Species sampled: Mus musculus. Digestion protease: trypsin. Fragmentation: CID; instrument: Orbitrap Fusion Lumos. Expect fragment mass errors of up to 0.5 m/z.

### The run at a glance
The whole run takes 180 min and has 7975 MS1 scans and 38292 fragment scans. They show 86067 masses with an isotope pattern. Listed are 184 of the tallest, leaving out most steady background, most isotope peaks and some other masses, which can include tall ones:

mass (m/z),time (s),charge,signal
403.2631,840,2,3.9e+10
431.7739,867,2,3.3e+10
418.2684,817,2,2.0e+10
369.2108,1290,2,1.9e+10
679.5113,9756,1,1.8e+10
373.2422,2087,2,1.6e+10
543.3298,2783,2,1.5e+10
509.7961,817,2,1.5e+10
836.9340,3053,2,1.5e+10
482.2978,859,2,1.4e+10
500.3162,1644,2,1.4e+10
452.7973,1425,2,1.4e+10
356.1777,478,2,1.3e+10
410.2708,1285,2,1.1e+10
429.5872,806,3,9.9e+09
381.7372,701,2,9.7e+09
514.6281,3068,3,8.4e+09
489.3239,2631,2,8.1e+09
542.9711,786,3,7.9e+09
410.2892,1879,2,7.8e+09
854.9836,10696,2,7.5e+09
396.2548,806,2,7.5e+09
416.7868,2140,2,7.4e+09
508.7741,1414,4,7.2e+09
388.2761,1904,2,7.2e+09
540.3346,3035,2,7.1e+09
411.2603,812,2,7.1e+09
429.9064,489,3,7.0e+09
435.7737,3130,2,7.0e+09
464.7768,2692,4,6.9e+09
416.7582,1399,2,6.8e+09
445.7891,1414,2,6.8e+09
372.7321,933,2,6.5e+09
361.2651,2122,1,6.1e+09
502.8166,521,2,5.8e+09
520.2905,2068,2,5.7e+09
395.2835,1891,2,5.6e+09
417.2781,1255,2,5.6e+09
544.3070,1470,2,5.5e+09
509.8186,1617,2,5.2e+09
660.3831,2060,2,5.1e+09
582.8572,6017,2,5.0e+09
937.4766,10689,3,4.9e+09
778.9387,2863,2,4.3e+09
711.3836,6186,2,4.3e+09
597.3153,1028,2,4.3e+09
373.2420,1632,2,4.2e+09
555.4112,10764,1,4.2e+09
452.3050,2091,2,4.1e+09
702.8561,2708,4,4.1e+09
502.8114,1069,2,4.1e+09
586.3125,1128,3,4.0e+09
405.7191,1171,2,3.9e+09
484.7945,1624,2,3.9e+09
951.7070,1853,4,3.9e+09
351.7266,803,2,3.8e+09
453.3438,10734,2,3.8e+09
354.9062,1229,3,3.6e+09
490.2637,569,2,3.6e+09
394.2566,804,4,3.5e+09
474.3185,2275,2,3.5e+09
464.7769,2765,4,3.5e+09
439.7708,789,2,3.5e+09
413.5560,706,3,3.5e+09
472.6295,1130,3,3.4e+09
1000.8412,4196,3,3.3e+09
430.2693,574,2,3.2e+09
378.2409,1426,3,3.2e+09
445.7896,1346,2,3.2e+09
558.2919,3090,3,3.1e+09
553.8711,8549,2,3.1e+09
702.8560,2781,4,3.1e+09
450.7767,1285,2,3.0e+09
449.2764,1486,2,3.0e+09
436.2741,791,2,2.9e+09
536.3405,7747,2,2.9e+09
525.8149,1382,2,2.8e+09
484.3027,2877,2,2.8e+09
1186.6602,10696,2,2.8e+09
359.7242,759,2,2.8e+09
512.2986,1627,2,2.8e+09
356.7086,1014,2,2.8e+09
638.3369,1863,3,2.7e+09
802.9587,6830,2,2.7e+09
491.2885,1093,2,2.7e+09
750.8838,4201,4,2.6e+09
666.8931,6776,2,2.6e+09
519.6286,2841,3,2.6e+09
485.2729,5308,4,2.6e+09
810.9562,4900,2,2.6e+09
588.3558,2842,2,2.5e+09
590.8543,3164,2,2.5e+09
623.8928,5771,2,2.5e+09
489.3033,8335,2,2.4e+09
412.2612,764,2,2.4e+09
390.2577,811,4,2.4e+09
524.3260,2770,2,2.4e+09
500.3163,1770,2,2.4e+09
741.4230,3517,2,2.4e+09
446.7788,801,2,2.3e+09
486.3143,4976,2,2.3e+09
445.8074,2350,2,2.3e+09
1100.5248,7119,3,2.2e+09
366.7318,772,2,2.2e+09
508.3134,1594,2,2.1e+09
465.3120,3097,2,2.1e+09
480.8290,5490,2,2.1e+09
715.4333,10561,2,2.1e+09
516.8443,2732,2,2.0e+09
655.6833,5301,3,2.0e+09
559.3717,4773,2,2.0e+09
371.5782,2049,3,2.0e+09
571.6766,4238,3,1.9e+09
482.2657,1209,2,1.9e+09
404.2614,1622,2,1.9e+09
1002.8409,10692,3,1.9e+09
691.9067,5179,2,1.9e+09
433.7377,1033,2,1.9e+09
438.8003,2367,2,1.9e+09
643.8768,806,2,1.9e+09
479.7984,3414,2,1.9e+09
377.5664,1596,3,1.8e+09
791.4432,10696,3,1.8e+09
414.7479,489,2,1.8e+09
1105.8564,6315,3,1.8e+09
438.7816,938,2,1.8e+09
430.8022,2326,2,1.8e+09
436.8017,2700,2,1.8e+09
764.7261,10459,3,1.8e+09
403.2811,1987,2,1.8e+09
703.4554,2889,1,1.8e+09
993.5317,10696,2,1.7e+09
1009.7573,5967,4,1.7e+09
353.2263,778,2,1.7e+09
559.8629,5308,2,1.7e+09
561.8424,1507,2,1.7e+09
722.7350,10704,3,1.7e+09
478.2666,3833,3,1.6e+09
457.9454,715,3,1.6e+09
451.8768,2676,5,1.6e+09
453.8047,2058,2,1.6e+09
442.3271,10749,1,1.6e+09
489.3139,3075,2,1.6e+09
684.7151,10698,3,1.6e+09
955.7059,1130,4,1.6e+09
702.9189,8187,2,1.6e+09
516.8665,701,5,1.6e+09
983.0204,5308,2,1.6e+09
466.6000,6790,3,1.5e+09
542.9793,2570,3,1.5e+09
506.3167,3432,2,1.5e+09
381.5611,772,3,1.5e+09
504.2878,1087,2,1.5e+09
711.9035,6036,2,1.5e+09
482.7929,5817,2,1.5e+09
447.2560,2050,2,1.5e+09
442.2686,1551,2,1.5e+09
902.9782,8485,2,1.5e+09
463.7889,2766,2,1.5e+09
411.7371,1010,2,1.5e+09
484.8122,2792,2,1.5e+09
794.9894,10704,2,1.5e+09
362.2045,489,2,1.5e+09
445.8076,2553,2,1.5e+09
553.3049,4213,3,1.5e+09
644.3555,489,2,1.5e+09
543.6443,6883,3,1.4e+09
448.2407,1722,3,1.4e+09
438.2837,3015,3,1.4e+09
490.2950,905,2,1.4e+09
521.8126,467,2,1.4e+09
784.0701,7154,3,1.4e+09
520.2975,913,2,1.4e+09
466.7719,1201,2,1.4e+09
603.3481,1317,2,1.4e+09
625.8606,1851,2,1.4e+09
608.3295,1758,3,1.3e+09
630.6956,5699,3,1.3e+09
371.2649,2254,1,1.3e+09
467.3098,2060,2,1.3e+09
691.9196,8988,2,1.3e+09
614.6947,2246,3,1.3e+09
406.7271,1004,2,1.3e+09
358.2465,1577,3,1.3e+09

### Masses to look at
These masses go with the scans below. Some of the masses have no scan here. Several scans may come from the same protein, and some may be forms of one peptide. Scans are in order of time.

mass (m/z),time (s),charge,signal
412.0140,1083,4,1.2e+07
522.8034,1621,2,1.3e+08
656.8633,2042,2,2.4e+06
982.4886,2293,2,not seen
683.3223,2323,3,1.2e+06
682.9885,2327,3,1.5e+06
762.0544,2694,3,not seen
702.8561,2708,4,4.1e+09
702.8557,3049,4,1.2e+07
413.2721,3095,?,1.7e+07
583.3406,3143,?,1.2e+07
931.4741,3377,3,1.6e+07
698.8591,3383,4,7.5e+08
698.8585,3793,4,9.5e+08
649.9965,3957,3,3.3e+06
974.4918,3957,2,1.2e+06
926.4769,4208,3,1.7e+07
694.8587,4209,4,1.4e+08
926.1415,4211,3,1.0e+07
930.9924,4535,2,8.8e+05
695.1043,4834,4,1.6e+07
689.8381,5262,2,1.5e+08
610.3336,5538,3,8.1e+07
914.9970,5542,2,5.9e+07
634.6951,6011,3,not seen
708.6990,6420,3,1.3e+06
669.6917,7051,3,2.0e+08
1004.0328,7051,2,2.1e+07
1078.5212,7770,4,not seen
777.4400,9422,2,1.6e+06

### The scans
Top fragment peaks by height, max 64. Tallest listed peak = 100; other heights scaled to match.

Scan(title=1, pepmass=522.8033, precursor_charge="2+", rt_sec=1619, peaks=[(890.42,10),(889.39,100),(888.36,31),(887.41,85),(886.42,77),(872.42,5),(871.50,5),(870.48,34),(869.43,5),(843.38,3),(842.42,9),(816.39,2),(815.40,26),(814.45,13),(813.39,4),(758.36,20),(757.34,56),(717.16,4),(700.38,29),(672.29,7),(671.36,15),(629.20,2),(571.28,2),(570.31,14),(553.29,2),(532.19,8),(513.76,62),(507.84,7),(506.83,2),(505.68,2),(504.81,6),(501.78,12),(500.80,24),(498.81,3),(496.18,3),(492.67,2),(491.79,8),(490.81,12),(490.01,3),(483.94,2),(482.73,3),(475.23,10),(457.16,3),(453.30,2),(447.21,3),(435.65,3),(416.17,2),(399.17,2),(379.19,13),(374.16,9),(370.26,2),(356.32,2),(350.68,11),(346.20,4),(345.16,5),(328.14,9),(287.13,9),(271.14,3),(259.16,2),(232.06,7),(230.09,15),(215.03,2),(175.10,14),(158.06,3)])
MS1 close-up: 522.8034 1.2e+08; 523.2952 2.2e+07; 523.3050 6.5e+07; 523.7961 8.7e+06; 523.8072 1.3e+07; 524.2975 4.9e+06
Call: (+229.16)-GSTGPAGIR
Assignment confidence: 99%
Protein: Collagen alpha-2(I) chain (Col1a2, Q01149)
Interpreted peaks:
- y1-NH3, 158.06
- y1, 175.10
- a1, 259.16
- y2-NH3, 271.14
- b1, 287.13
- y3-NH3, 328.14
- y3, 345.16
- b2-H2O, 356.32
- b2, 374.16
- y4-NH3, 399.17
- a3, 447.21
- b3-H2O, 457.16
- b3, 475.23
- y5-NH3, 496.18
- parent-H2O^2+, 513.76
- b4, 532.19
- y6, 570.31
- y6 M+1, 571.28
- b5, 629.20
- y7, 671.36
- y7 M+1, 672.29
- b6, 700.38
- b7, 757.34
- y8, 758.36
- b8, 870.48
- b8 M+1, 871.50

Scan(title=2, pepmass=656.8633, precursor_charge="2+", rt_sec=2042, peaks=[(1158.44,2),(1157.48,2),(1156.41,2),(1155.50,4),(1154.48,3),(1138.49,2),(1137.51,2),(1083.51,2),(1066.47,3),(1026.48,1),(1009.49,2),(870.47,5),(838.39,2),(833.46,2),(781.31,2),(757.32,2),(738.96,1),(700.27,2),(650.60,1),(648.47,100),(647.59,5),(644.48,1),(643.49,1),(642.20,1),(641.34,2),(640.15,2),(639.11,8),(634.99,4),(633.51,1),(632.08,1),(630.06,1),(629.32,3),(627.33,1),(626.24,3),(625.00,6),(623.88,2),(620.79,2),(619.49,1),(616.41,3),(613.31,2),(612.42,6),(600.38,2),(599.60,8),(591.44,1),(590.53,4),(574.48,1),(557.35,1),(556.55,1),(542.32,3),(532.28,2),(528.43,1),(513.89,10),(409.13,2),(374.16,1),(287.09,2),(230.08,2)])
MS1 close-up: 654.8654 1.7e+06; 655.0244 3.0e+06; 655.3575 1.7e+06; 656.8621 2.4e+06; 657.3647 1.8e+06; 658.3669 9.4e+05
Against scan 1, the neutral mass is about 268.12 Da heavier. Recurring here: that scan's b5, b7 and b8.
Call: (+229.16)-GSTGPAGIRGPN
Assignment confidence: 99%
Protein: Collagen alpha-2(I) chain (Col1a2, Q01149)
Interpreted peaks:
- y11^2+ or b9^2+, 513.89
- b10^2+, 542.32
- b5, 629.32
- b7, 757.32
- b8, 870.47
- b10-NH3, 1066.47

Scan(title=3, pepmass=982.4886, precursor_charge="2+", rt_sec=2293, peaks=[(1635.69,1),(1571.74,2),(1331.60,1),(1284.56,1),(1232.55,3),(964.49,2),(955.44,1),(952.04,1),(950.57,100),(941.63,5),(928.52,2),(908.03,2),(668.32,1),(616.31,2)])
Call: (+229.16)-M(+15.99)QQVGGSGQTESSLPGR
Assignment confidence: 90%
Protein: C-Jun-amino-terminal kinase-interacting protein 3 (Mapk8ip3, Q9ESN9)
Interpreted peaks:
- y13, 1232.55
- b14, 1635.69

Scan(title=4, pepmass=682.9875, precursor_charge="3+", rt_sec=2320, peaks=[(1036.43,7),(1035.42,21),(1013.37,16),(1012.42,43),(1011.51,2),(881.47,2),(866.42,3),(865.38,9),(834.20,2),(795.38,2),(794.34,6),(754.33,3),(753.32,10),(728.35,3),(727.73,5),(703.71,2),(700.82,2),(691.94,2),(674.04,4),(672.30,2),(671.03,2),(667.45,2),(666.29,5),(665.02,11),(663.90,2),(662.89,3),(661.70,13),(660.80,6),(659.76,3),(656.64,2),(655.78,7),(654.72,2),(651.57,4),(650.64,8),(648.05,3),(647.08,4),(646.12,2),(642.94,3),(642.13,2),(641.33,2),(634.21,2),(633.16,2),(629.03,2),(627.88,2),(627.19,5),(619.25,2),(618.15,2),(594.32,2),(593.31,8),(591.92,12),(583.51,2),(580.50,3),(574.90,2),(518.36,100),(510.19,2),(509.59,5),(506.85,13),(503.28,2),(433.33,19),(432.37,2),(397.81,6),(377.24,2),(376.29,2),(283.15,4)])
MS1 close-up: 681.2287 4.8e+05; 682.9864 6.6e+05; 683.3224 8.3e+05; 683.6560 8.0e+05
Call: (+229.16)-GSEYQAM(+15.99)PGQC(+57.02)C(+57.02)GK(+229.16)
Assignment confidence: 99%
Protein: Mucin-2 (Muc5ac, E9QAQ8)
Interpreted peaks:
- y4^2+, 377.24
- y2, 433.33
- b3, 503.28
- b7^2+, 506.85
- y7^2+, 518.36
- y8^2+, 591.92
- y3, 593.31
- y3 M+1, 594.32
- y9^2+, 627.19
- b4, 666.29
- b4 M+1, 667.45
- b11^2+, 727.73
- y4, 753.32
- y4 M+1, 754.33
- b5, 794.34
- b5 M+1, 795.38
- b6, 865.38
- b6 M+1, 866.42
- y5, 881.47
- b7, 1012.42
- b7 M+1, 1013.37
- y7, 1035.42
- y7 M+1, 1036.43

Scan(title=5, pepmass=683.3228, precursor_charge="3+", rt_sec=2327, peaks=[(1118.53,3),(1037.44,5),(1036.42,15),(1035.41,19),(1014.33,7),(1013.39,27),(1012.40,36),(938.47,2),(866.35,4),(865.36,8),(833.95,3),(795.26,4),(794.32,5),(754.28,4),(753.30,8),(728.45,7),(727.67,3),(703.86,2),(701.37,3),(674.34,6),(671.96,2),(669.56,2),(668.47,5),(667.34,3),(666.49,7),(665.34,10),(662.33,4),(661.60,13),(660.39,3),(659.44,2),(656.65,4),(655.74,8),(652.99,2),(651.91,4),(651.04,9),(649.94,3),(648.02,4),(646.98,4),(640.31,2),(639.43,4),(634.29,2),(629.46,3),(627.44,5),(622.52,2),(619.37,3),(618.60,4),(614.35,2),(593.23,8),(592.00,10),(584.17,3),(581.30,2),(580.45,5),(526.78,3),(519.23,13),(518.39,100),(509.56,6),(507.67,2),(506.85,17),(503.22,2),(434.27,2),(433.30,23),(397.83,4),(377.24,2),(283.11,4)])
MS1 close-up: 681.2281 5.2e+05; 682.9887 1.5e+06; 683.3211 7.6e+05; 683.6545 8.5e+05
Call: (+229.16)-GSEYQAM(+15.99)PGQC(+57.02)C(+57.02)GK(+229.16) picked at isotope +1
Assignment confidence: 99%
Protein: Mucin-2 (Muc5ac, E9QAQ8)
Interpreted peaks:
- y2, 433.30
- y2 M+1, 434.27
- b3, 503.22
- b7^2+, 506.85
- y7^2+, 518.39
- y8^2+, 592.00
- y3, 593.23
- y4, 753.30
- y4 M+1, 754.28
- b5, 794.32
- b6, 865.36
- b6 M+1, 866.35
- y6, 938.47
- b7, 1012.40
- b7 M+1, 1013.39
- y7, 1035.41
- y7 M+1, 1036.42

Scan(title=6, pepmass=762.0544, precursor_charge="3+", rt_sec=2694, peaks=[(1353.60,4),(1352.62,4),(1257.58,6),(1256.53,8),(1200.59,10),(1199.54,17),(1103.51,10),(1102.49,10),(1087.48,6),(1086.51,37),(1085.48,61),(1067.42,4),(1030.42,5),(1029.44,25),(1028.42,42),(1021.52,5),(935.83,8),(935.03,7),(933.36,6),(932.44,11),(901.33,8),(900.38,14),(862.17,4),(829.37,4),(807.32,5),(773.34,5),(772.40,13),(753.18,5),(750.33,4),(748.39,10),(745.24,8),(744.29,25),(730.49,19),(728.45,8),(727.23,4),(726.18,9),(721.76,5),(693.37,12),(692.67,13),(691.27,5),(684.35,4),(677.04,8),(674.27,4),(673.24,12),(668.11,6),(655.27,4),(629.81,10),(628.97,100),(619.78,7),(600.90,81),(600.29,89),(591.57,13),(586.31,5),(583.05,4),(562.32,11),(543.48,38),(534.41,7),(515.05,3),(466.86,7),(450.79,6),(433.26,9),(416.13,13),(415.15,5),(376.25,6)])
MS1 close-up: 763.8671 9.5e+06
Call: (+229.16)-GEP(+15.99)GSVGAQGPP(+15.99)GPSGEEGK(+229.16)
Assignment confidence: 75%
Protein: Collagen alpha-2(I) chain (Col1a2, Q01149), if the peptide is right
Interpreted peaks:
- y1, 376.25
- b2, 416.13
- y2, 433.26
- y7^2+, 466.86
- b10^2+, 543.48
- y3, 562.32
- b4, 586.31
- y10^2+, 600.29
- y11-H2O^2+, 619.78
- y11^2+, 628.97
- b5-H2O, 655.27
- b5, 673.24
- y4, 691.27
- y12^2+, 692.67
- y13^2+, 728.45
- a6, 744.29
- y5, 748.39
- b6, 772.40
- b6 M+1, 773.34
- b7, 829.37
- b8, 900.38
- b8 M+1, 901.33
- y7, 932.44
- y7 M+1, 933.36
- y18^2+, 935.03
- b9, 1028.42
- b9 M+1, 1029.44
- b10, 1085.48
- b10 M+1, 1086.51
- y9, 1102.49
- y10, 1199.54
- y10 M+1, 1200.59
- y11, 1256.53
- y11 M+1, 1257.58
- b13, 1352.62
- b13 M+1, 1353.60

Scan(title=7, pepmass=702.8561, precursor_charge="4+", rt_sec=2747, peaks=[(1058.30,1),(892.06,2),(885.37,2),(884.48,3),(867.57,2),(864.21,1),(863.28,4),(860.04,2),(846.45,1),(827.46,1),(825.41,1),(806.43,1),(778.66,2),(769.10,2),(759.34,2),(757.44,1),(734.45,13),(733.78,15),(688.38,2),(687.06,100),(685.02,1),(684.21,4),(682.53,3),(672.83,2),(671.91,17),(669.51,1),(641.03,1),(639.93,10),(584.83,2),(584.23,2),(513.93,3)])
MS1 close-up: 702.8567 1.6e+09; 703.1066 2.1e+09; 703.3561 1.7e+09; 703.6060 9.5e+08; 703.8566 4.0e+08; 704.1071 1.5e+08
Call: (+229.16)-GSTGPAGIRGPNGDAGRP(+15.99)GEP(+15.99)GLM(+15.99)GPR
Assignment confidence: 25%
Next best: (+229.16)-GSTGPAGIRGPNGDAGRP(+15.99)GEP(+15.99)GLMGP(+15.99)R 10%
Protein: Collagen alpha-2(I) chain (Col1a2, Q01149), if the peptide is right
Interpreted peaks, assuming the first:
- b9^2+, 513.93
- y13^2+, 671.91
- b6-H2O, 682.53
- b20^3+, 684.21
- b14^2+, 733.78
- y17^2+, 863.28
- y18^2+, 892.06

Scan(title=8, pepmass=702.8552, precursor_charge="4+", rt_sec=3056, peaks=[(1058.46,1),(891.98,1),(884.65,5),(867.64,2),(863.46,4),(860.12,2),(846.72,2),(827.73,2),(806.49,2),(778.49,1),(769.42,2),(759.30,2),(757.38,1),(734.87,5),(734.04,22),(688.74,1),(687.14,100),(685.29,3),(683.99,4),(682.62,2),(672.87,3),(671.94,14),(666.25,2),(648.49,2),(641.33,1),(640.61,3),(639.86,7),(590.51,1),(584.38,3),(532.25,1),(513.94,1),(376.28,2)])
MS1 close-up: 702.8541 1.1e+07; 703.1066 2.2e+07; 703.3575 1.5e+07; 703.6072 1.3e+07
Call: unassigned

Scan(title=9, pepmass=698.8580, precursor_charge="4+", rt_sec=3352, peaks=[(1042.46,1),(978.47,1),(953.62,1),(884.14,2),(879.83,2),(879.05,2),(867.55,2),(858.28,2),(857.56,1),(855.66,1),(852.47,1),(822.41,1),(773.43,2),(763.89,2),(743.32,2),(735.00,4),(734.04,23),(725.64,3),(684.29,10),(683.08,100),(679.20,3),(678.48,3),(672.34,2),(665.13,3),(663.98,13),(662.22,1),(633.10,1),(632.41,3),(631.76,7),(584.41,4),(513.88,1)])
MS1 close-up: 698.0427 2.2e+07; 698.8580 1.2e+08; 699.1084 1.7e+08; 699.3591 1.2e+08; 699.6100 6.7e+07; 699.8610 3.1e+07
Call: (+229.16)-GSTGPAGIRGPNGDAGRPGEPGLM(+31.99)GPR
Assignment confidence: 35%
Protein: Collagen alpha-2(I) chain (Col1a2, Q01149), if the peptide is right
Interpreted peaks:
- y13^2+, 663.98
- a6, 672.34
- b14^2+, 734.04

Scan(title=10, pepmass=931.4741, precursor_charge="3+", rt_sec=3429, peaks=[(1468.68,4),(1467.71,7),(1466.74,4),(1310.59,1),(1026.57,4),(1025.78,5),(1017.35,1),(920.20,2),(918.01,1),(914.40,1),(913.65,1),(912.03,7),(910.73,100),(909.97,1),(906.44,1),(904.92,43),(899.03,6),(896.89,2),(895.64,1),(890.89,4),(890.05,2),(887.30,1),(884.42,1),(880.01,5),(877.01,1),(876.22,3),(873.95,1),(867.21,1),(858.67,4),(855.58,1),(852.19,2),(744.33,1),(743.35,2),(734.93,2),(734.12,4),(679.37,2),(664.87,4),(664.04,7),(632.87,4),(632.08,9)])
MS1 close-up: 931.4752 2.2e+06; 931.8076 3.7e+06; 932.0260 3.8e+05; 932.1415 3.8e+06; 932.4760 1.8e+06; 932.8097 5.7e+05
Call: (+229.16)-GSTGPAGIRGPNGDAGRP(+15.99)GEP(+15.99)GLMGPR
Assignment confidence: 30%
Protein: Collagen alpha-2(I) chain (Col1a2, Q01149), if the peptide is right
Interpreted peaks:
- y13^2+, 664.04
- b14^2+, 734.12
- b17^2+, 876.22
- b20^2+, 1025.78
- b14, 1466.74

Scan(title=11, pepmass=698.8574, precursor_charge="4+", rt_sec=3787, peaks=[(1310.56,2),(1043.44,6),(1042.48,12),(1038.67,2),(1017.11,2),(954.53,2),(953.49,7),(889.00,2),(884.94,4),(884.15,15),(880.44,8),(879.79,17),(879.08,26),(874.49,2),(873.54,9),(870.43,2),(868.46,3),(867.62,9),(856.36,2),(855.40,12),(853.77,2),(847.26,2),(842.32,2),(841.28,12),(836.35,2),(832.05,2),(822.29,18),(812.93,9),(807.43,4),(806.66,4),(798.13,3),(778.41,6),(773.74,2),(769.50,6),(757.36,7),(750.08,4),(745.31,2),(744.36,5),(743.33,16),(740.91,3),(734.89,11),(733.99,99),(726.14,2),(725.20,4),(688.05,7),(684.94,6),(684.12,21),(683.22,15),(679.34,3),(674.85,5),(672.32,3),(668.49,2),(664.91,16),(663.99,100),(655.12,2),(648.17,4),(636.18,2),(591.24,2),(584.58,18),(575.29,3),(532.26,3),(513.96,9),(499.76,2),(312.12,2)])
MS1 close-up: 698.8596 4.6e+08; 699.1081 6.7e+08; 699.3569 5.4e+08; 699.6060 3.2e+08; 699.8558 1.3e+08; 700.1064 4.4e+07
Against scan 1, this peptide measures about 1747.81 Da heavier. Recurring here: that scan's b4, b7 and b8.
Call: (+229.16)-GSTGPAGIRGPNGDAGRP(+15.99)GEP(+15.99)GLMGPR
Assignment confidence: 60%
Next best: (+229.16)-GSTGPAGIRGPNGDAGRP(+15.99)GEPGLM(+15.99)GPR 10%
Protein: Collagen alpha-2(I) chain (Col1a2, Q01149), if the peptide is right
Interpreted peaks, assuming the first:
- b9^2+, 513.96
- b4, 532.26
- b17^3+, 584.58
- y13^2+, 663.99
- a6, 672.32
- b20^3+, 684.12
- b14^2+, 733.99
- y7, 743.33
- y7 M+1, 744.36
- y15^2+, 750.08
- b7, 757.36
- b15^2+, 769.50
- b24^3+, 822.29
- b25^3+, 841.28
- y17^2+ or y8-NH3, 855.40
- b8, 870.43
- b26^3+, 873.54
- y18^2+, 884.15
- y10, 1042.48
- y10 M+1, 1043.44

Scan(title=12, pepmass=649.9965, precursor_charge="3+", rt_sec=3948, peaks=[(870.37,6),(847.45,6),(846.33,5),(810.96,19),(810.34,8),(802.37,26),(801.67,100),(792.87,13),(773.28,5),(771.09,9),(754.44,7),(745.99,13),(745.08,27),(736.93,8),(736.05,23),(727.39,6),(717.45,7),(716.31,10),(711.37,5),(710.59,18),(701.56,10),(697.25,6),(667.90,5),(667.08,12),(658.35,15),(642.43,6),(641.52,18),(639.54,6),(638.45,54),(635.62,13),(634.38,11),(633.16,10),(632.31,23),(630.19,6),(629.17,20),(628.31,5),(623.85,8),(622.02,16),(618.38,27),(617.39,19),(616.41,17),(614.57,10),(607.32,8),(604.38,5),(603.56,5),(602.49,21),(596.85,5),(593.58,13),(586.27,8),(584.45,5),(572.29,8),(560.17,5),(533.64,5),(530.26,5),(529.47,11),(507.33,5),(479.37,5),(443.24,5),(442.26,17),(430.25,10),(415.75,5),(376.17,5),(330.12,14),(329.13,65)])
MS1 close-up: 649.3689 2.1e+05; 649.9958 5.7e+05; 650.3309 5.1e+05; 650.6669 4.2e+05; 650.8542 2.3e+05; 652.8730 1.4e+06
Call: (+229.16)-MQQVGGSGQTESSLPGR
Assignment confidence: 99%
Protein: C-Jun-amino-terminal kinase-interacting protein 3 (Mapk8ip3, Q9ESN9)
Interpreted peaks:
- y3, 329.13
- y4, 442.26
- y4 M+1, 443.24
- y5, 529.47
- b10^2+, 602.49
- y6, 616.41
- b3, 617.39
- b11^2+, 667.08
- b12-H2O^2+, 701.56
- b12^2+, 710.59
- b4, 716.31
- y7-H2O, 727.39
- b14-H2O^2+, 801.67
- b14^2+, 810.34
- y8, 846.33

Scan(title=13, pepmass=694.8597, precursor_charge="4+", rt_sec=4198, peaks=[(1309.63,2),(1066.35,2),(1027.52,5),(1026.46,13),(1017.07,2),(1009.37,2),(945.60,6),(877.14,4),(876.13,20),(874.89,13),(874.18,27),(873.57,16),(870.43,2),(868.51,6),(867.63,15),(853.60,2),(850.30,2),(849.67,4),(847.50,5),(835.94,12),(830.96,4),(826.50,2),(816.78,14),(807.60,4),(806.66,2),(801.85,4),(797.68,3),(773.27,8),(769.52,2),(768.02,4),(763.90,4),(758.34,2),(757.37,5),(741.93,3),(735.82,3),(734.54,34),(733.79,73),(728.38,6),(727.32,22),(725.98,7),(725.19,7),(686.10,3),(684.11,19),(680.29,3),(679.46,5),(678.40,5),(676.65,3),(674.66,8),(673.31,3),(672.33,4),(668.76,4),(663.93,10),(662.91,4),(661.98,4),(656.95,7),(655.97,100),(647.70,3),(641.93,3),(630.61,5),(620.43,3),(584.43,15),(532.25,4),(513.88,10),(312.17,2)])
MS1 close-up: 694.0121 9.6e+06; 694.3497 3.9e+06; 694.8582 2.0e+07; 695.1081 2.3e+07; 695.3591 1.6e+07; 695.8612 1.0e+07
Compared with scan 1, this peptide measures about 1731.82 Da heavier. Shared peaks include that scan's b4, b7 and b8.
Call: (+229.16)-GSTGPAGIRGPNGDAGRPGEPGLM(+15.99)GPR
Assignment confidence: 90%
Next best: (+229.16)-GSTGPAGIRGPNGDAGRP(+15.99)GEPGLMGPR 5%
Protein: Collagen alpha-2(I) chain (Col1a2, Q01149)
Interpreted peaks, assuming the first:
- y3-NH3, 312.17
- b9^2+ or y10^2+, 513.88
- b4, 532.25
- y18^3+ or b17^3+, 584.43
- y13^2+, 655.97
- b14^2+, 733.79
- y15^2+, 741.93
- b7, 757.37
- b7 M+1, 758.34
- b15^2+, 769.52
- b24^3+, 816.78
- b25^3+, 835.94
- y17^2+, 847.50
- b8, 870.43
- y18^2+ or b17^2+, 876.13
- y10, 1026.46
- y10 M+1, 1027.52

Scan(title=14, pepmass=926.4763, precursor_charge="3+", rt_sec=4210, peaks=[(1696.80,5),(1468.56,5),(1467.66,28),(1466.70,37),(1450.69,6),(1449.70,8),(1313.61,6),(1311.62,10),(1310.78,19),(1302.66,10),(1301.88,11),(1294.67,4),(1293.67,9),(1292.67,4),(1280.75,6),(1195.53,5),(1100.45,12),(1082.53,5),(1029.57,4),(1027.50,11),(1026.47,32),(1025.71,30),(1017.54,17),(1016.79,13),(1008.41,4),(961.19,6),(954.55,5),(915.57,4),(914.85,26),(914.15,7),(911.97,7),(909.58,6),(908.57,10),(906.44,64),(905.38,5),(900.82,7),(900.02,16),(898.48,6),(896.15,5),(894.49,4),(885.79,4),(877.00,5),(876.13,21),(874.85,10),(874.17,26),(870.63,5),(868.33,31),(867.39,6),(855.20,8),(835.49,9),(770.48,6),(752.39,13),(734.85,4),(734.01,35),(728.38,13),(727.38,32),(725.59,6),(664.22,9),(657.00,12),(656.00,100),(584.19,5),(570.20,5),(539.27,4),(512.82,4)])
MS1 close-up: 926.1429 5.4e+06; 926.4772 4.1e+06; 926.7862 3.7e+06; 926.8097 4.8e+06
Call: (+229.16)-GSTGPAGIRGPNGDAGRP(+15.99)GEPGLMGPR picked at isotope +1
Assignment confidence: 80%
Next best: (+229.16)-GSTGPAGIRGPNGDAGRPGEP(+15.99)GLMGPR picked at isotope +1 5%
Protein: Collagen alpha-2(I) chain (Col1a2, Q01149)
Interpreted peaks, assuming the first:
- y13^2+, 656.00
- y7, 727.38
- y7 M+1, 728.38
- b14^2+, 734.01
- b26^3+, 868.33
- b17^2+ or y18^2+, 876.13
- b19^2+, 961.19
- b20-H2O^2+ or b20-NH3^2+, 1016.79
- b20^2+, 1025.71
- y10, 1026.47
- y10 M+1, 1027.50
- b26^2+, 1301.88
- y13, 1310.78
- y13 M+1, 1311.62
- b14-NH3, 1449.70
- b14-NH3 M+1, 1450.69
- b14, 1466.70
- b14 M+1, 1467.66

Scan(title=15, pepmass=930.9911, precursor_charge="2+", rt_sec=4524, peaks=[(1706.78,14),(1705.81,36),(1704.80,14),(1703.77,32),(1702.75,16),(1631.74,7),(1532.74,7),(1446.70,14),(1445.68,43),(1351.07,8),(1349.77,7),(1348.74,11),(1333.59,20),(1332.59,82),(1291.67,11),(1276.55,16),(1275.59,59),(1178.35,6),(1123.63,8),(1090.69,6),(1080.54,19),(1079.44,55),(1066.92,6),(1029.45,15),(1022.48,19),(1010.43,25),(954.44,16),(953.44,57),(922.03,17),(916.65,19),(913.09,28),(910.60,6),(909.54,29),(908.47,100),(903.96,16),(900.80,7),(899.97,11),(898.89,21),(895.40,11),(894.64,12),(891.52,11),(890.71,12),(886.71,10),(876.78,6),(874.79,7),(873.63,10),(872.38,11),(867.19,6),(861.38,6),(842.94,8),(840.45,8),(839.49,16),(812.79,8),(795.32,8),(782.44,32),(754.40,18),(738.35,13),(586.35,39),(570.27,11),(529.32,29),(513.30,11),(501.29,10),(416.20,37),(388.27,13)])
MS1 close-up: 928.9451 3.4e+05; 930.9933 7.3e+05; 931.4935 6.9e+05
Call: (+229.16)-GELGPVGNP(+15.99)GPAGP(+15.99)AGPR
Assignment confidence: 70%
Protein: Collagen alpha-2(I) chain (Col1a2, Q01149), if the peptide is right
Interpreted peaks:
- a2, 388.27
- b2, 416.20
- a3, 501.29
- y5, 513.30
- b3, 529.32
- y6, 570.27
- b4, 586.35
- y8, 738.35
- a6, 754.40
- b6, 782.44
- y9, 795.32
- b7, 839.49
- b7 M+1, 840.45
- y10, 908.47
- y10 M+1, 909.54
- parent-H2O^2+, 922.03
- b8, 953.44
- b8 M+1, 954.44
- y11, 1022.48
- y12, 1079.44
- y12 M+1, 1080.54
- b10, 1123.63
- y14, 1275.59
- y14 M+1, 1276.55
- b12, 1291.67
- y15, 1332.59
- y15 M+1, 1333.59
- b13, 1348.74
- b13 M+1, 1349.77
- y16, 1445.68
- y16 M+1, 1446.70
- b15, 1532.74

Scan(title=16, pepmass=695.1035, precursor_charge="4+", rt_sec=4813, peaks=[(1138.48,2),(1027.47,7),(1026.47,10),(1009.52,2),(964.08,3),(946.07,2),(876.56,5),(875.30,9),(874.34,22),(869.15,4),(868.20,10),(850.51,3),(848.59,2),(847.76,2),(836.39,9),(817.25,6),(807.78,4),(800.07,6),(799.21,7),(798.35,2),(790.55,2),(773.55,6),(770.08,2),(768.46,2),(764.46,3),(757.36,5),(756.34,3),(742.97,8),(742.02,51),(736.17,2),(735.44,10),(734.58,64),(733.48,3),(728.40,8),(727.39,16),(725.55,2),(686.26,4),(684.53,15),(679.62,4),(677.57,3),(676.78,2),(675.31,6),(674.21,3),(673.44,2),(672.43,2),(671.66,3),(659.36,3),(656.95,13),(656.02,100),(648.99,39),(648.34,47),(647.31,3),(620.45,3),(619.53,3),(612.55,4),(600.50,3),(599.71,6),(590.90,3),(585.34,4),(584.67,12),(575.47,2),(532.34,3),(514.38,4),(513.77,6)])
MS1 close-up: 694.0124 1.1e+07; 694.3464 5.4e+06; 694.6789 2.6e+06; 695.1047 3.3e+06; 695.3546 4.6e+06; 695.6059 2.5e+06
Against scan 13, the neutral mass is about 0.98 Da heavier. Recurring here: scan 13's b4, b7, b25^3+, y13^2+ and y15^2+.
Call: (+229.16)-GSTGPAGIRGPN(+0.98)GDAGRP(+15.99)GEPGLMGPR
Assignment confidence: 75%
Next best: (+229.16)-GSTGPAGIRGPN(+0.98)GDAGRPGEP(+15.99)GLMGPR 20%
Protein: Collagen alpha-2(I) chain (Col1a2, Q01149)
Interpreted peaks, assuming the first:
- b4, 532.34
- y18^3+ or b17^3+, 584.67
- b12^2+, 648.34
- y13^2+, 656.02
- b20^3+, 684.53
- y7, 727.39
- y7 M+1, 728.40
- b14^2+, 734.58
- y15^2+, 742.02
- b7, 757.36
- b25^3+, 836.39
- y10 or b9, 1026.47

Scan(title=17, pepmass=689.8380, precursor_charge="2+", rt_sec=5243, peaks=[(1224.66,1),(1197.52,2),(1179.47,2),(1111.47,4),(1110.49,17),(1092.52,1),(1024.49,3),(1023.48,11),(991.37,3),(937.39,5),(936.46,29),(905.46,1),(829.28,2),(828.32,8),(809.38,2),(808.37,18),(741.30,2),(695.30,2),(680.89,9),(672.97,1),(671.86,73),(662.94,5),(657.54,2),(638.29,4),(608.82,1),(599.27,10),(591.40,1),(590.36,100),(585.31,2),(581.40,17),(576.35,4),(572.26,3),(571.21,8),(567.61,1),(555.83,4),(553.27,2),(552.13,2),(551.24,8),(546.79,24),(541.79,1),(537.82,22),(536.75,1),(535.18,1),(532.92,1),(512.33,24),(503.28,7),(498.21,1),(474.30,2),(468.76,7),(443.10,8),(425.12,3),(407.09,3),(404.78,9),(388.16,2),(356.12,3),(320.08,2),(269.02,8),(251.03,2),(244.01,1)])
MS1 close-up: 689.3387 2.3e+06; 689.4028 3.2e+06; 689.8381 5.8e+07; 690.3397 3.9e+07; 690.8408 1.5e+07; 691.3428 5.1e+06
Call: (+229.16)-SAYSGLQSSSY
Assignment confidence: 99%
Protein: Neurofilament light polypeptide (Nefl, P08551)
Interpreted peaks:
- y2, 269.02
- y3, 356.12
- y4-H2O, 425.12
- y4, 443.10
- b3, 551.24
- b3 M+1, 552.13
- y5, 571.21
- y5 M+1, 572.26
- b4, 638.29
- parent-H2O^2+, 680.89
- b5, 695.30
- b6, 808.37
- b6 M+1, 809.38
- y8, 828.32
- y8 M+1, 829.28
- b7, 936.46
- b7 M+1, 937.39
- y9, 991.37
- b8, 1023.48
- b8 M+1, 1024.49
- b9-H2O, 1092.52
- b9, 1110.49
- b9 M+1, 1111.47
- b10-H2O, 1179.47
- b10, 1197.52

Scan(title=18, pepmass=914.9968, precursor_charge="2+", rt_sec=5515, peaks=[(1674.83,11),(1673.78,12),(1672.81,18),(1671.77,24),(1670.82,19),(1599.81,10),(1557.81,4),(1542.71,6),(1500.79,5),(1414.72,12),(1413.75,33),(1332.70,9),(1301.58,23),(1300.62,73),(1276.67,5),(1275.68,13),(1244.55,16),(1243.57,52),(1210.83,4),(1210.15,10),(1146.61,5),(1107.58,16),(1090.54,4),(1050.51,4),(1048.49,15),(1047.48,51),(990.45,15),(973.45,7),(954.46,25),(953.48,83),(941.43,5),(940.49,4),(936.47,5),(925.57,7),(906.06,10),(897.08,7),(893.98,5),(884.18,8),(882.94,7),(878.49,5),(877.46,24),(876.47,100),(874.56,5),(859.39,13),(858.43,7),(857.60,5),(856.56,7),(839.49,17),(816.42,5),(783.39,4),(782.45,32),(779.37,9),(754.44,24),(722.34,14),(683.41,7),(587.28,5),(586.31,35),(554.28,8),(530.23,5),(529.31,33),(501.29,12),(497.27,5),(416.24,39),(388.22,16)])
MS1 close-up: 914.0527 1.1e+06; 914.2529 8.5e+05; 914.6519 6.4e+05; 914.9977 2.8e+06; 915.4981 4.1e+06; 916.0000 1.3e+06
Call: (+229.16)-GELGPVGNPGPAGPAGPR
Assignment confidence: 99%
Protein: Collagen alpha-2(I) chain (Col1a2, Q01149)
Interpreted peaks:
- a2, 388.22
- b2, 416.24
- y5, 497.27
- a3, 501.29
- b3, 529.31
- b3 M+1, 530.23
- y6, 554.28
- b4, 586.31
- b4 M+1, 587.28
- b5, 683.41
- y8, 722.34
- a6, 754.44
- y9, 779.37
- b6, 782.45
- b6 M+1, 783.39
- b7, 839.49
- y10-H2O, 858.43
- y10-NH3, 859.39
- y10, 876.47
- y10 M+1, 877.46
- parent-H2O^2+, 906.06
- a8, 925.57
- b8-NH3, 936.47
- b8, 953.48
- b8 M+1, 954.46
- y11-NH3, 973.45
- y11, 990.45
- y12, 1047.48
- y12 M+1, 1048.49
- b9, 1050.51
- b10-NH3, 1090.54
- b10, 1107.58
- y13, 1146.61
- y14, 1243.57
- y14 M+1, 1244.55
- b12, 1275.68
- b12 M+1, 1276.67
- y15, 1300.62
- y15 M+1, 1301.58
- b13, 1332.70
- y16, 1413.75
- y16 M+1, 1414.72
- b15, 1500.79
- y17, 1542.71
- b16, 1557.81

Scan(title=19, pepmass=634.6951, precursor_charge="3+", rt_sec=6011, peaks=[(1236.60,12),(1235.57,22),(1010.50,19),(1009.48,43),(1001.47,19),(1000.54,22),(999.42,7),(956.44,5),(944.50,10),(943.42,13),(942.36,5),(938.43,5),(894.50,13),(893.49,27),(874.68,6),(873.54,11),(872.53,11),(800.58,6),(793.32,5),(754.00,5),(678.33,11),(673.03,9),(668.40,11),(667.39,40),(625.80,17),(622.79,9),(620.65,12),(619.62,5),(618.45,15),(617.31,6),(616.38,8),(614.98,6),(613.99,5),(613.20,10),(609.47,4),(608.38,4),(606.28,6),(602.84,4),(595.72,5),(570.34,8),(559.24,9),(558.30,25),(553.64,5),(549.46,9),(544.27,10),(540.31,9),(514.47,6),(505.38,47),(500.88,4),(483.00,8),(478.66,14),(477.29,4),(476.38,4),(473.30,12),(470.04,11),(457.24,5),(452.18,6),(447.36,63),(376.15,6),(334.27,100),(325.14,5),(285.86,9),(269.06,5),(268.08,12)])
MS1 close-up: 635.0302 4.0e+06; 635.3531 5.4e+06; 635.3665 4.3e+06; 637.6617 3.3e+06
Call: (+229.16)-GGITPGPEAPEPPPK(+229.16)
Assignment confidence: 99%
Protein: Disks large-associated protein 4 (Dlgap4, B1AZP2)
Interpreted peaks:
- y3^2+, 285.86
- y4^2+, 334.27
- y1, 376.15
- y6^2+, 447.36
- b3, 457.24
- b8^2+, 470.04
- y2, 473.30
- y7^2+, 483.00
- b9^2+, 505.38
- b4-H2O, 540.31
- b4, 558.30
- b4 M+1, 559.24
- y3, 570.34
- y9^2+, 595.72
- b11^2+, 618.45
- y4, 667.39
- y4 M+1, 668.40
- y11^2+, 673.03
- y6, 893.49
- y6 M+1, 894.50
- b8, 938.43
- b9, 1009.48
- b9 M+1, 1010.50
- b11, 1235.57
- b11 M+1, 1236.60

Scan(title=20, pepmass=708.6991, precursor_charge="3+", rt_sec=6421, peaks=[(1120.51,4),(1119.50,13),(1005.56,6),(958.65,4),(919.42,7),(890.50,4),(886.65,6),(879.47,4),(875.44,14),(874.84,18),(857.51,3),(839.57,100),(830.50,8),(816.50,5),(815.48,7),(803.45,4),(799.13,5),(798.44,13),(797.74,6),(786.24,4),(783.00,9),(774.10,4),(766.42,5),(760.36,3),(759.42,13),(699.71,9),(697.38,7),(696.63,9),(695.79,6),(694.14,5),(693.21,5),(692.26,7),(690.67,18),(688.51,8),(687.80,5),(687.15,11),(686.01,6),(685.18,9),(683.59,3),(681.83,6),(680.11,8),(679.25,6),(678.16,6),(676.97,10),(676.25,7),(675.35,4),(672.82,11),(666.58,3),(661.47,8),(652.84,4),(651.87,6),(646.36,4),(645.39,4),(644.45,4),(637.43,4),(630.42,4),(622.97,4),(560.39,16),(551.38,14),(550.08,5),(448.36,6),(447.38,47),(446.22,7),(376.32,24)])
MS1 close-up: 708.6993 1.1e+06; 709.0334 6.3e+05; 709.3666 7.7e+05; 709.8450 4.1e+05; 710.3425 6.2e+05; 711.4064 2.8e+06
Call: (+229.16)-AAC(+57.02)NIC(+57.02)TVDSDQLAK(+229.16)
Assignment confidence: 99%
Protein: Lysosomal-trafficking regulator (Lyst, P97412)
Interpreted peaks:
- y1, 376.32
- y2, 447.38
- y2 M+1, 448.36
- b8-H2O^2+, 551.38
- y3, 560.39
- b4, 646.36
- b10^2+, 661.47
- y4, 688.51
- b5, 759.42
- b5 M+1, 760.36
- b12^2+, 783.00
- y5, 803.45
- b13^2+, 839.57
- b14^2+, 874.84
- y6, 890.50
- b6, 919.42
- y7, 1005.56
- b8, 1119.50
- b8 M+1, 1120.51

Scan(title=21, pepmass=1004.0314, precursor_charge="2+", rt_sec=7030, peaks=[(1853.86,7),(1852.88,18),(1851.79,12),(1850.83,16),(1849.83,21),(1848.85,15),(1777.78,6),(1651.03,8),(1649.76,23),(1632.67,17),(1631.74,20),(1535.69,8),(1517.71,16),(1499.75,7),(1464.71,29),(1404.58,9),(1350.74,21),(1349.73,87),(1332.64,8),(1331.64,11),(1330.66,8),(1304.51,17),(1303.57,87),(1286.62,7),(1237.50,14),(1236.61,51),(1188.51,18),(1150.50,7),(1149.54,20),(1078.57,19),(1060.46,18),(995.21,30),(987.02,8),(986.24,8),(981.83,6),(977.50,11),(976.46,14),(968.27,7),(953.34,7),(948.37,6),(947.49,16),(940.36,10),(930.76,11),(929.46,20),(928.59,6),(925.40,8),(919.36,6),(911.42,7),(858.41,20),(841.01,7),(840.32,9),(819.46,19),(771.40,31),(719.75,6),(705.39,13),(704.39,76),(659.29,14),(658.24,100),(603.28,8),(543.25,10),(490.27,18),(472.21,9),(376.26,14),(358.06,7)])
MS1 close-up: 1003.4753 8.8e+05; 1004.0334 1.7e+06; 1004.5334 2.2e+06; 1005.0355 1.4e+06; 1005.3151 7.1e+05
Call: (+229.16)-QNADISAMQDTINK(+229.16)
Assignment confidence: 99%
Protein: Neurofilament light polypeptide (Nefl, P08551)
Interpreted peaks:
- b1, 358.06
- y1, 376.26
- b2, 472.21
- y2, 490.27
- b3, 543.25
- y3, 603.28
- b4, 658.24
- b4 M+1, 659.29
- y4, 704.39
- y4 M+1, 705.39
- b5, 771.40
- y5, 819.46
- b6-H2O, 840.32
- b6, 858.41
- b7-H2O, 911.42
- b7, 929.46
- y6, 947.49
- y6 M+1, 948.37
- parent-H2O^2+, 995.21
- b8, 1060.46
- y7, 1078.57
- y8, 1149.54
- y8 M+1, 1150.50
- b9, 1188.51
- y9, 1236.61
- y9 M+1, 1237.50
- b10-NH3, 1286.62
- b10, 1303.57
- b10 M+1, 1304.51
- y10-H2O, 1331.64
- y10, 1349.73
- y10 M+1, 1350.74
- b11, 1404.58
- y11, 1464.71
- b12-H2O, 1499.75
- b12, 1517.71
- y12, 1535.69
- b13, 1631.74
- b13 M+1, 1632.67
- y13, 1649.76

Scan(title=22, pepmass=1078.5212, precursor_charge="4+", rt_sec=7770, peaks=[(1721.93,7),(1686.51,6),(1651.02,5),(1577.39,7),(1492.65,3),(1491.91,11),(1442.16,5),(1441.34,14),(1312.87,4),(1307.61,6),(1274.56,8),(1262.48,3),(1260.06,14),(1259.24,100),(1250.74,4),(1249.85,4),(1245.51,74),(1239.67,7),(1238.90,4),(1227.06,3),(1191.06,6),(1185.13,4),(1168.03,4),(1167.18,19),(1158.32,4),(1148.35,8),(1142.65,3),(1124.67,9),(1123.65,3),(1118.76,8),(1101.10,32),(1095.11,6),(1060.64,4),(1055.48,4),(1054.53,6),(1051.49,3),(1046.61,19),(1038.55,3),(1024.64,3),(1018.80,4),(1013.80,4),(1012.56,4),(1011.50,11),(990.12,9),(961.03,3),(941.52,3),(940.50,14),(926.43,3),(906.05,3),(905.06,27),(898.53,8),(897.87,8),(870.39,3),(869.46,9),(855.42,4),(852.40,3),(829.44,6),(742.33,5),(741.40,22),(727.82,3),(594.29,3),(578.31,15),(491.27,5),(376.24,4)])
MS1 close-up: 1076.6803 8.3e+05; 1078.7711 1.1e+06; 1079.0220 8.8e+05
Call: (+229.16)-GRDGVDGPM(+15.99)GPP(+15.99)GPPGSP(+15.99)GP(+15.99)P(+15.99)GSPAP(+15.99)PGLTGNFAAQYSDK(+229.16)
Assignment confidence: 20%
Next best: (+229.16)-GRDGVDGPM(+15.99)GPP(+15.99)GP(+15.99)PGSP(+15.99)GPP(+15.99)GSPAP(+15.99)PGLTGNFAAQYSDK(+229.16) 20%; (+229.16)-GRDGVDGPM(+15.99)GPP(+15.99)GPP(+15.99)GSP(+15.99)GP(+15.99)PGSPAP(+15.99)PGLTGNFAAQYSDK(+229.16) 10%; (+229.16)-GRDGVDGPM(+15.99)GPP(+15.99)GP(+15.99)P(+15.99)GSP(+15.99)GPPGSPAP(+15.99)PGLTGNFAAQYSDK(+229.16) 5%
Protein: Collagen alpha-2(I) chain (Col1a2, Q01149), if the peptide is right
Interpreted peaks, assuming the first:
- y1, 376.24
- y2, 491.27
- y3, 578.31
- b10^2+, 594.29
- b13^2+, 727.82
- y4, 741.40
- y4 M+1, 742.33
- b6, 829.44
- y5-NH3, 852.40
- y5, 869.46
- y5 M+1, 870.39
- y6, 940.50
- y17^2+, 990.12
- y7, 1011.50
- y7 M+1, 1012.56
- b20^2+, 1038.55
- b21^2+, 1095.11
- y20^2+, 1118.76
- b22^2+, 1123.65
- b23^2+, 1167.18
- b26^2+, 1307.61
- b29^2+, 1441.34
- b30^2+, 1491.91
- b32^2+, 1577.39
- b33^2+, 1651.02
- b34^2+, 1686.51
- b35^2+, 1721.93

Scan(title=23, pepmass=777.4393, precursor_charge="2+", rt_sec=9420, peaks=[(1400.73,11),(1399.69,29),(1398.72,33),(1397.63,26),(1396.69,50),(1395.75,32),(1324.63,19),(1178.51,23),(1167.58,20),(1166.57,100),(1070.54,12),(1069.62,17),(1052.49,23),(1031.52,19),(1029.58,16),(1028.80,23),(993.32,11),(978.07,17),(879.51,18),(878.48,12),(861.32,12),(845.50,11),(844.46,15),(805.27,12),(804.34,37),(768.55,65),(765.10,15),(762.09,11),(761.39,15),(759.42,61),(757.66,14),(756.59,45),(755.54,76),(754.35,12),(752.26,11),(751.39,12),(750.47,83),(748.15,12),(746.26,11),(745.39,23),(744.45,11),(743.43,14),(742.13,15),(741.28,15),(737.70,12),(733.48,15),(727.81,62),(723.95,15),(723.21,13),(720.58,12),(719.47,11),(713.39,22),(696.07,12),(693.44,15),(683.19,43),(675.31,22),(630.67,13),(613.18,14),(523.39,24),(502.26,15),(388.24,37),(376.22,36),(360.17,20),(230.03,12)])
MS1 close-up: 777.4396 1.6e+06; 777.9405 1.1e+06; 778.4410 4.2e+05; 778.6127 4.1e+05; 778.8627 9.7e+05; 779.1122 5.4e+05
Call: (+229.16)-GTPW(+3.99)EGGLFK(+229.16)
Assignment confidence: 90%
Protein: SUMO-conjugating enzyme UBC9 (Ube2i, P63280)
Interpreted peaks:
- a2, 360.17
- y1, 376.22
- b2, 388.24
- y2, 523.39
- b4, 675.31
- y4, 693.44
- y5, 750.47
- y5 M+1, 751.39
- parent-H2O^2+, 768.55
- b5, 804.34
- b5 M+1, 805.27
- b6, 861.32
- y6, 879.51
- b8, 1031.52
- y7-NH3, 1052.49
- y7, 1069.62
- y7 M+1, 1070.54
- y8, 1166.57
- y8 M+1, 1167.58
- b9, 1178.51

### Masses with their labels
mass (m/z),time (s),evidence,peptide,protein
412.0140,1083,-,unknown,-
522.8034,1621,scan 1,(+229.16)-GSTGPAGIR,Col1a2
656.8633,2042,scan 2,(+229.16)-GSTGPAGIRGPN,Col1a2
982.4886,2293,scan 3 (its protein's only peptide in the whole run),(+229.16)-M(+15.99)QQVGGSGQTESSLPGR,Mapk8ip3 (rests on one peptide)
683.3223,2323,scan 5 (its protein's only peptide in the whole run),(+229.16)-GSEYQAM(+15.99)PGQC(+57.02)C(+57.02)GK(+229.16) picked at isotope +1,Muc5ac (rests on one peptide)
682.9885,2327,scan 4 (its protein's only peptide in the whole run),(+229.16)-GSEYQAM(+15.99)PGQC(+57.02)C(+57.02)GK(+229.16),Muc5ac (rests on one peptide)
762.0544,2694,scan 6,(+229.16)-GEP(+15.99)GSVGAQGPP(+15.99)GPSGEEGK(+229.16) (uncertain),"Col1a2, if the peptide is right"
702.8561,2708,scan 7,(+229.16)-GSTGPAGIRGPNGDAGRP(+15.99)GEP(+15.99)GLM(+15.99)GPR (only a guess),"Col1a2, if the peptide is right"
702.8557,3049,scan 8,unknown,-
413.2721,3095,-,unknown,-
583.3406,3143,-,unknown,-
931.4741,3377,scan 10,(+229.16)-GSTGPAGIRGPNGDAGRP(+15.99)GEP(+15.99)GLMGPR (only a guess),"Col1a2, if the peptide is right"
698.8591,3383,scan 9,(+229.16)-GSTGPAGIRGPNGDAGRPGEPGLM(+31.99)GPR (only a guess),"Col1a2, if the peptide is right"
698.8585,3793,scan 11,(+229.16)-GSTGPAGIRGPNGDAGRP(+15.99)GEP(+15.99)GLMGPR (uncertain),"Col1a2, if the peptide is right"
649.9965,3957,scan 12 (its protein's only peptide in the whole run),(+229.16)-MQQVGGSGQTESSLPGR,Mapk8ip3 (rests on one peptide)
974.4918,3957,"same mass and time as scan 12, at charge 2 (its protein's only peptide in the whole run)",(+229.16)-MQQVGGSGQTESSLPGR,Mapk8ip3 (rests on one peptide)
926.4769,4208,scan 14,(+229.16)-GSTGPAGIRGPNGDAGRP(+15.99)GEPGLMGPR picked at isotope +1 (site uncertain),Col1a2
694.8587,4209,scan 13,(+229.16)-GSTGPAGIRGPNGDAGRPGEPGLM(+15.99)GPR (site uncertain),Col1a2
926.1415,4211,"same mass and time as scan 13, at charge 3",(+229.16)-GSTGPAGIRGPNGDAGRPGEPGLM(+15.99)GPR (site uncertain),Col1a2
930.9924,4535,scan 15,(+229.16)-GELGPVGNP(+15.99)GPAGP(+15.99)AGPR (uncertain),"Col1a2, if the peptide is right"
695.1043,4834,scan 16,(+229.16)-GSTGPAGIRGPN(+0.98)GDAGRP(+15.99)GEPGLMGPR (site uncertain),Col1a2
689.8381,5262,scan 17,(+229.16)-SAYSGLQSSSY,Nefl
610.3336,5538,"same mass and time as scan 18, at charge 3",(+229.16)-GELGPVGNPGPAGPAGPR,Col1a2
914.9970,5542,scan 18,(+229.16)-GELGPVGNPGPAGPAGPR,Col1a2
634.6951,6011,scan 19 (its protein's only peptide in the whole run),(+229.16)-GGITPGPEAPEPPPK(+229.16),Dlgap4 (rests on one peptide)
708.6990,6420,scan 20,(+229.16)-AAC(+57.02)NIC(+57.02)TVDSDQLAK(+229.16),Lyst
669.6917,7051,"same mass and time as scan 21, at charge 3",(+229.16)-QNADISAMQDTINK(+229.16),Nefl
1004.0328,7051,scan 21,(+229.16)-QNADISAMQDTINK(+229.16),Nefl
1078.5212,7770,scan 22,(+229.16)-GRDGVDGPM(+15.99)GPP(+15.99)GPPGSP(+15.99)GP(+15.99)P(+15.99)GSPAP(+15.99)PGLTGNFAAQYSDK(+229.16) (only a guess),"Col1a2, if the peptide is right"
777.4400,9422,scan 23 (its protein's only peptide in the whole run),(+229.16)-GTPW(+3.99)EGGLFK(+229.16),Ube2i (rests on one peptide)

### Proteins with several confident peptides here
- Scans 1, 2, 13, 14, 16 and 18: 4 peptides of Collagen alpha-2(I) chain (Col1a2, Q01149). These scans cover residues 271-288 and 430-456 of its 1372 residues. Scans 6, 7, 9, 10, 11, 15 and 22 may belong here too.
- Scans 17 and 21: 2 peptides of Neurofilament light polypeptide (Nefl, P08551). These scans cover residues 341-354 and 423-433 of its 543 residues.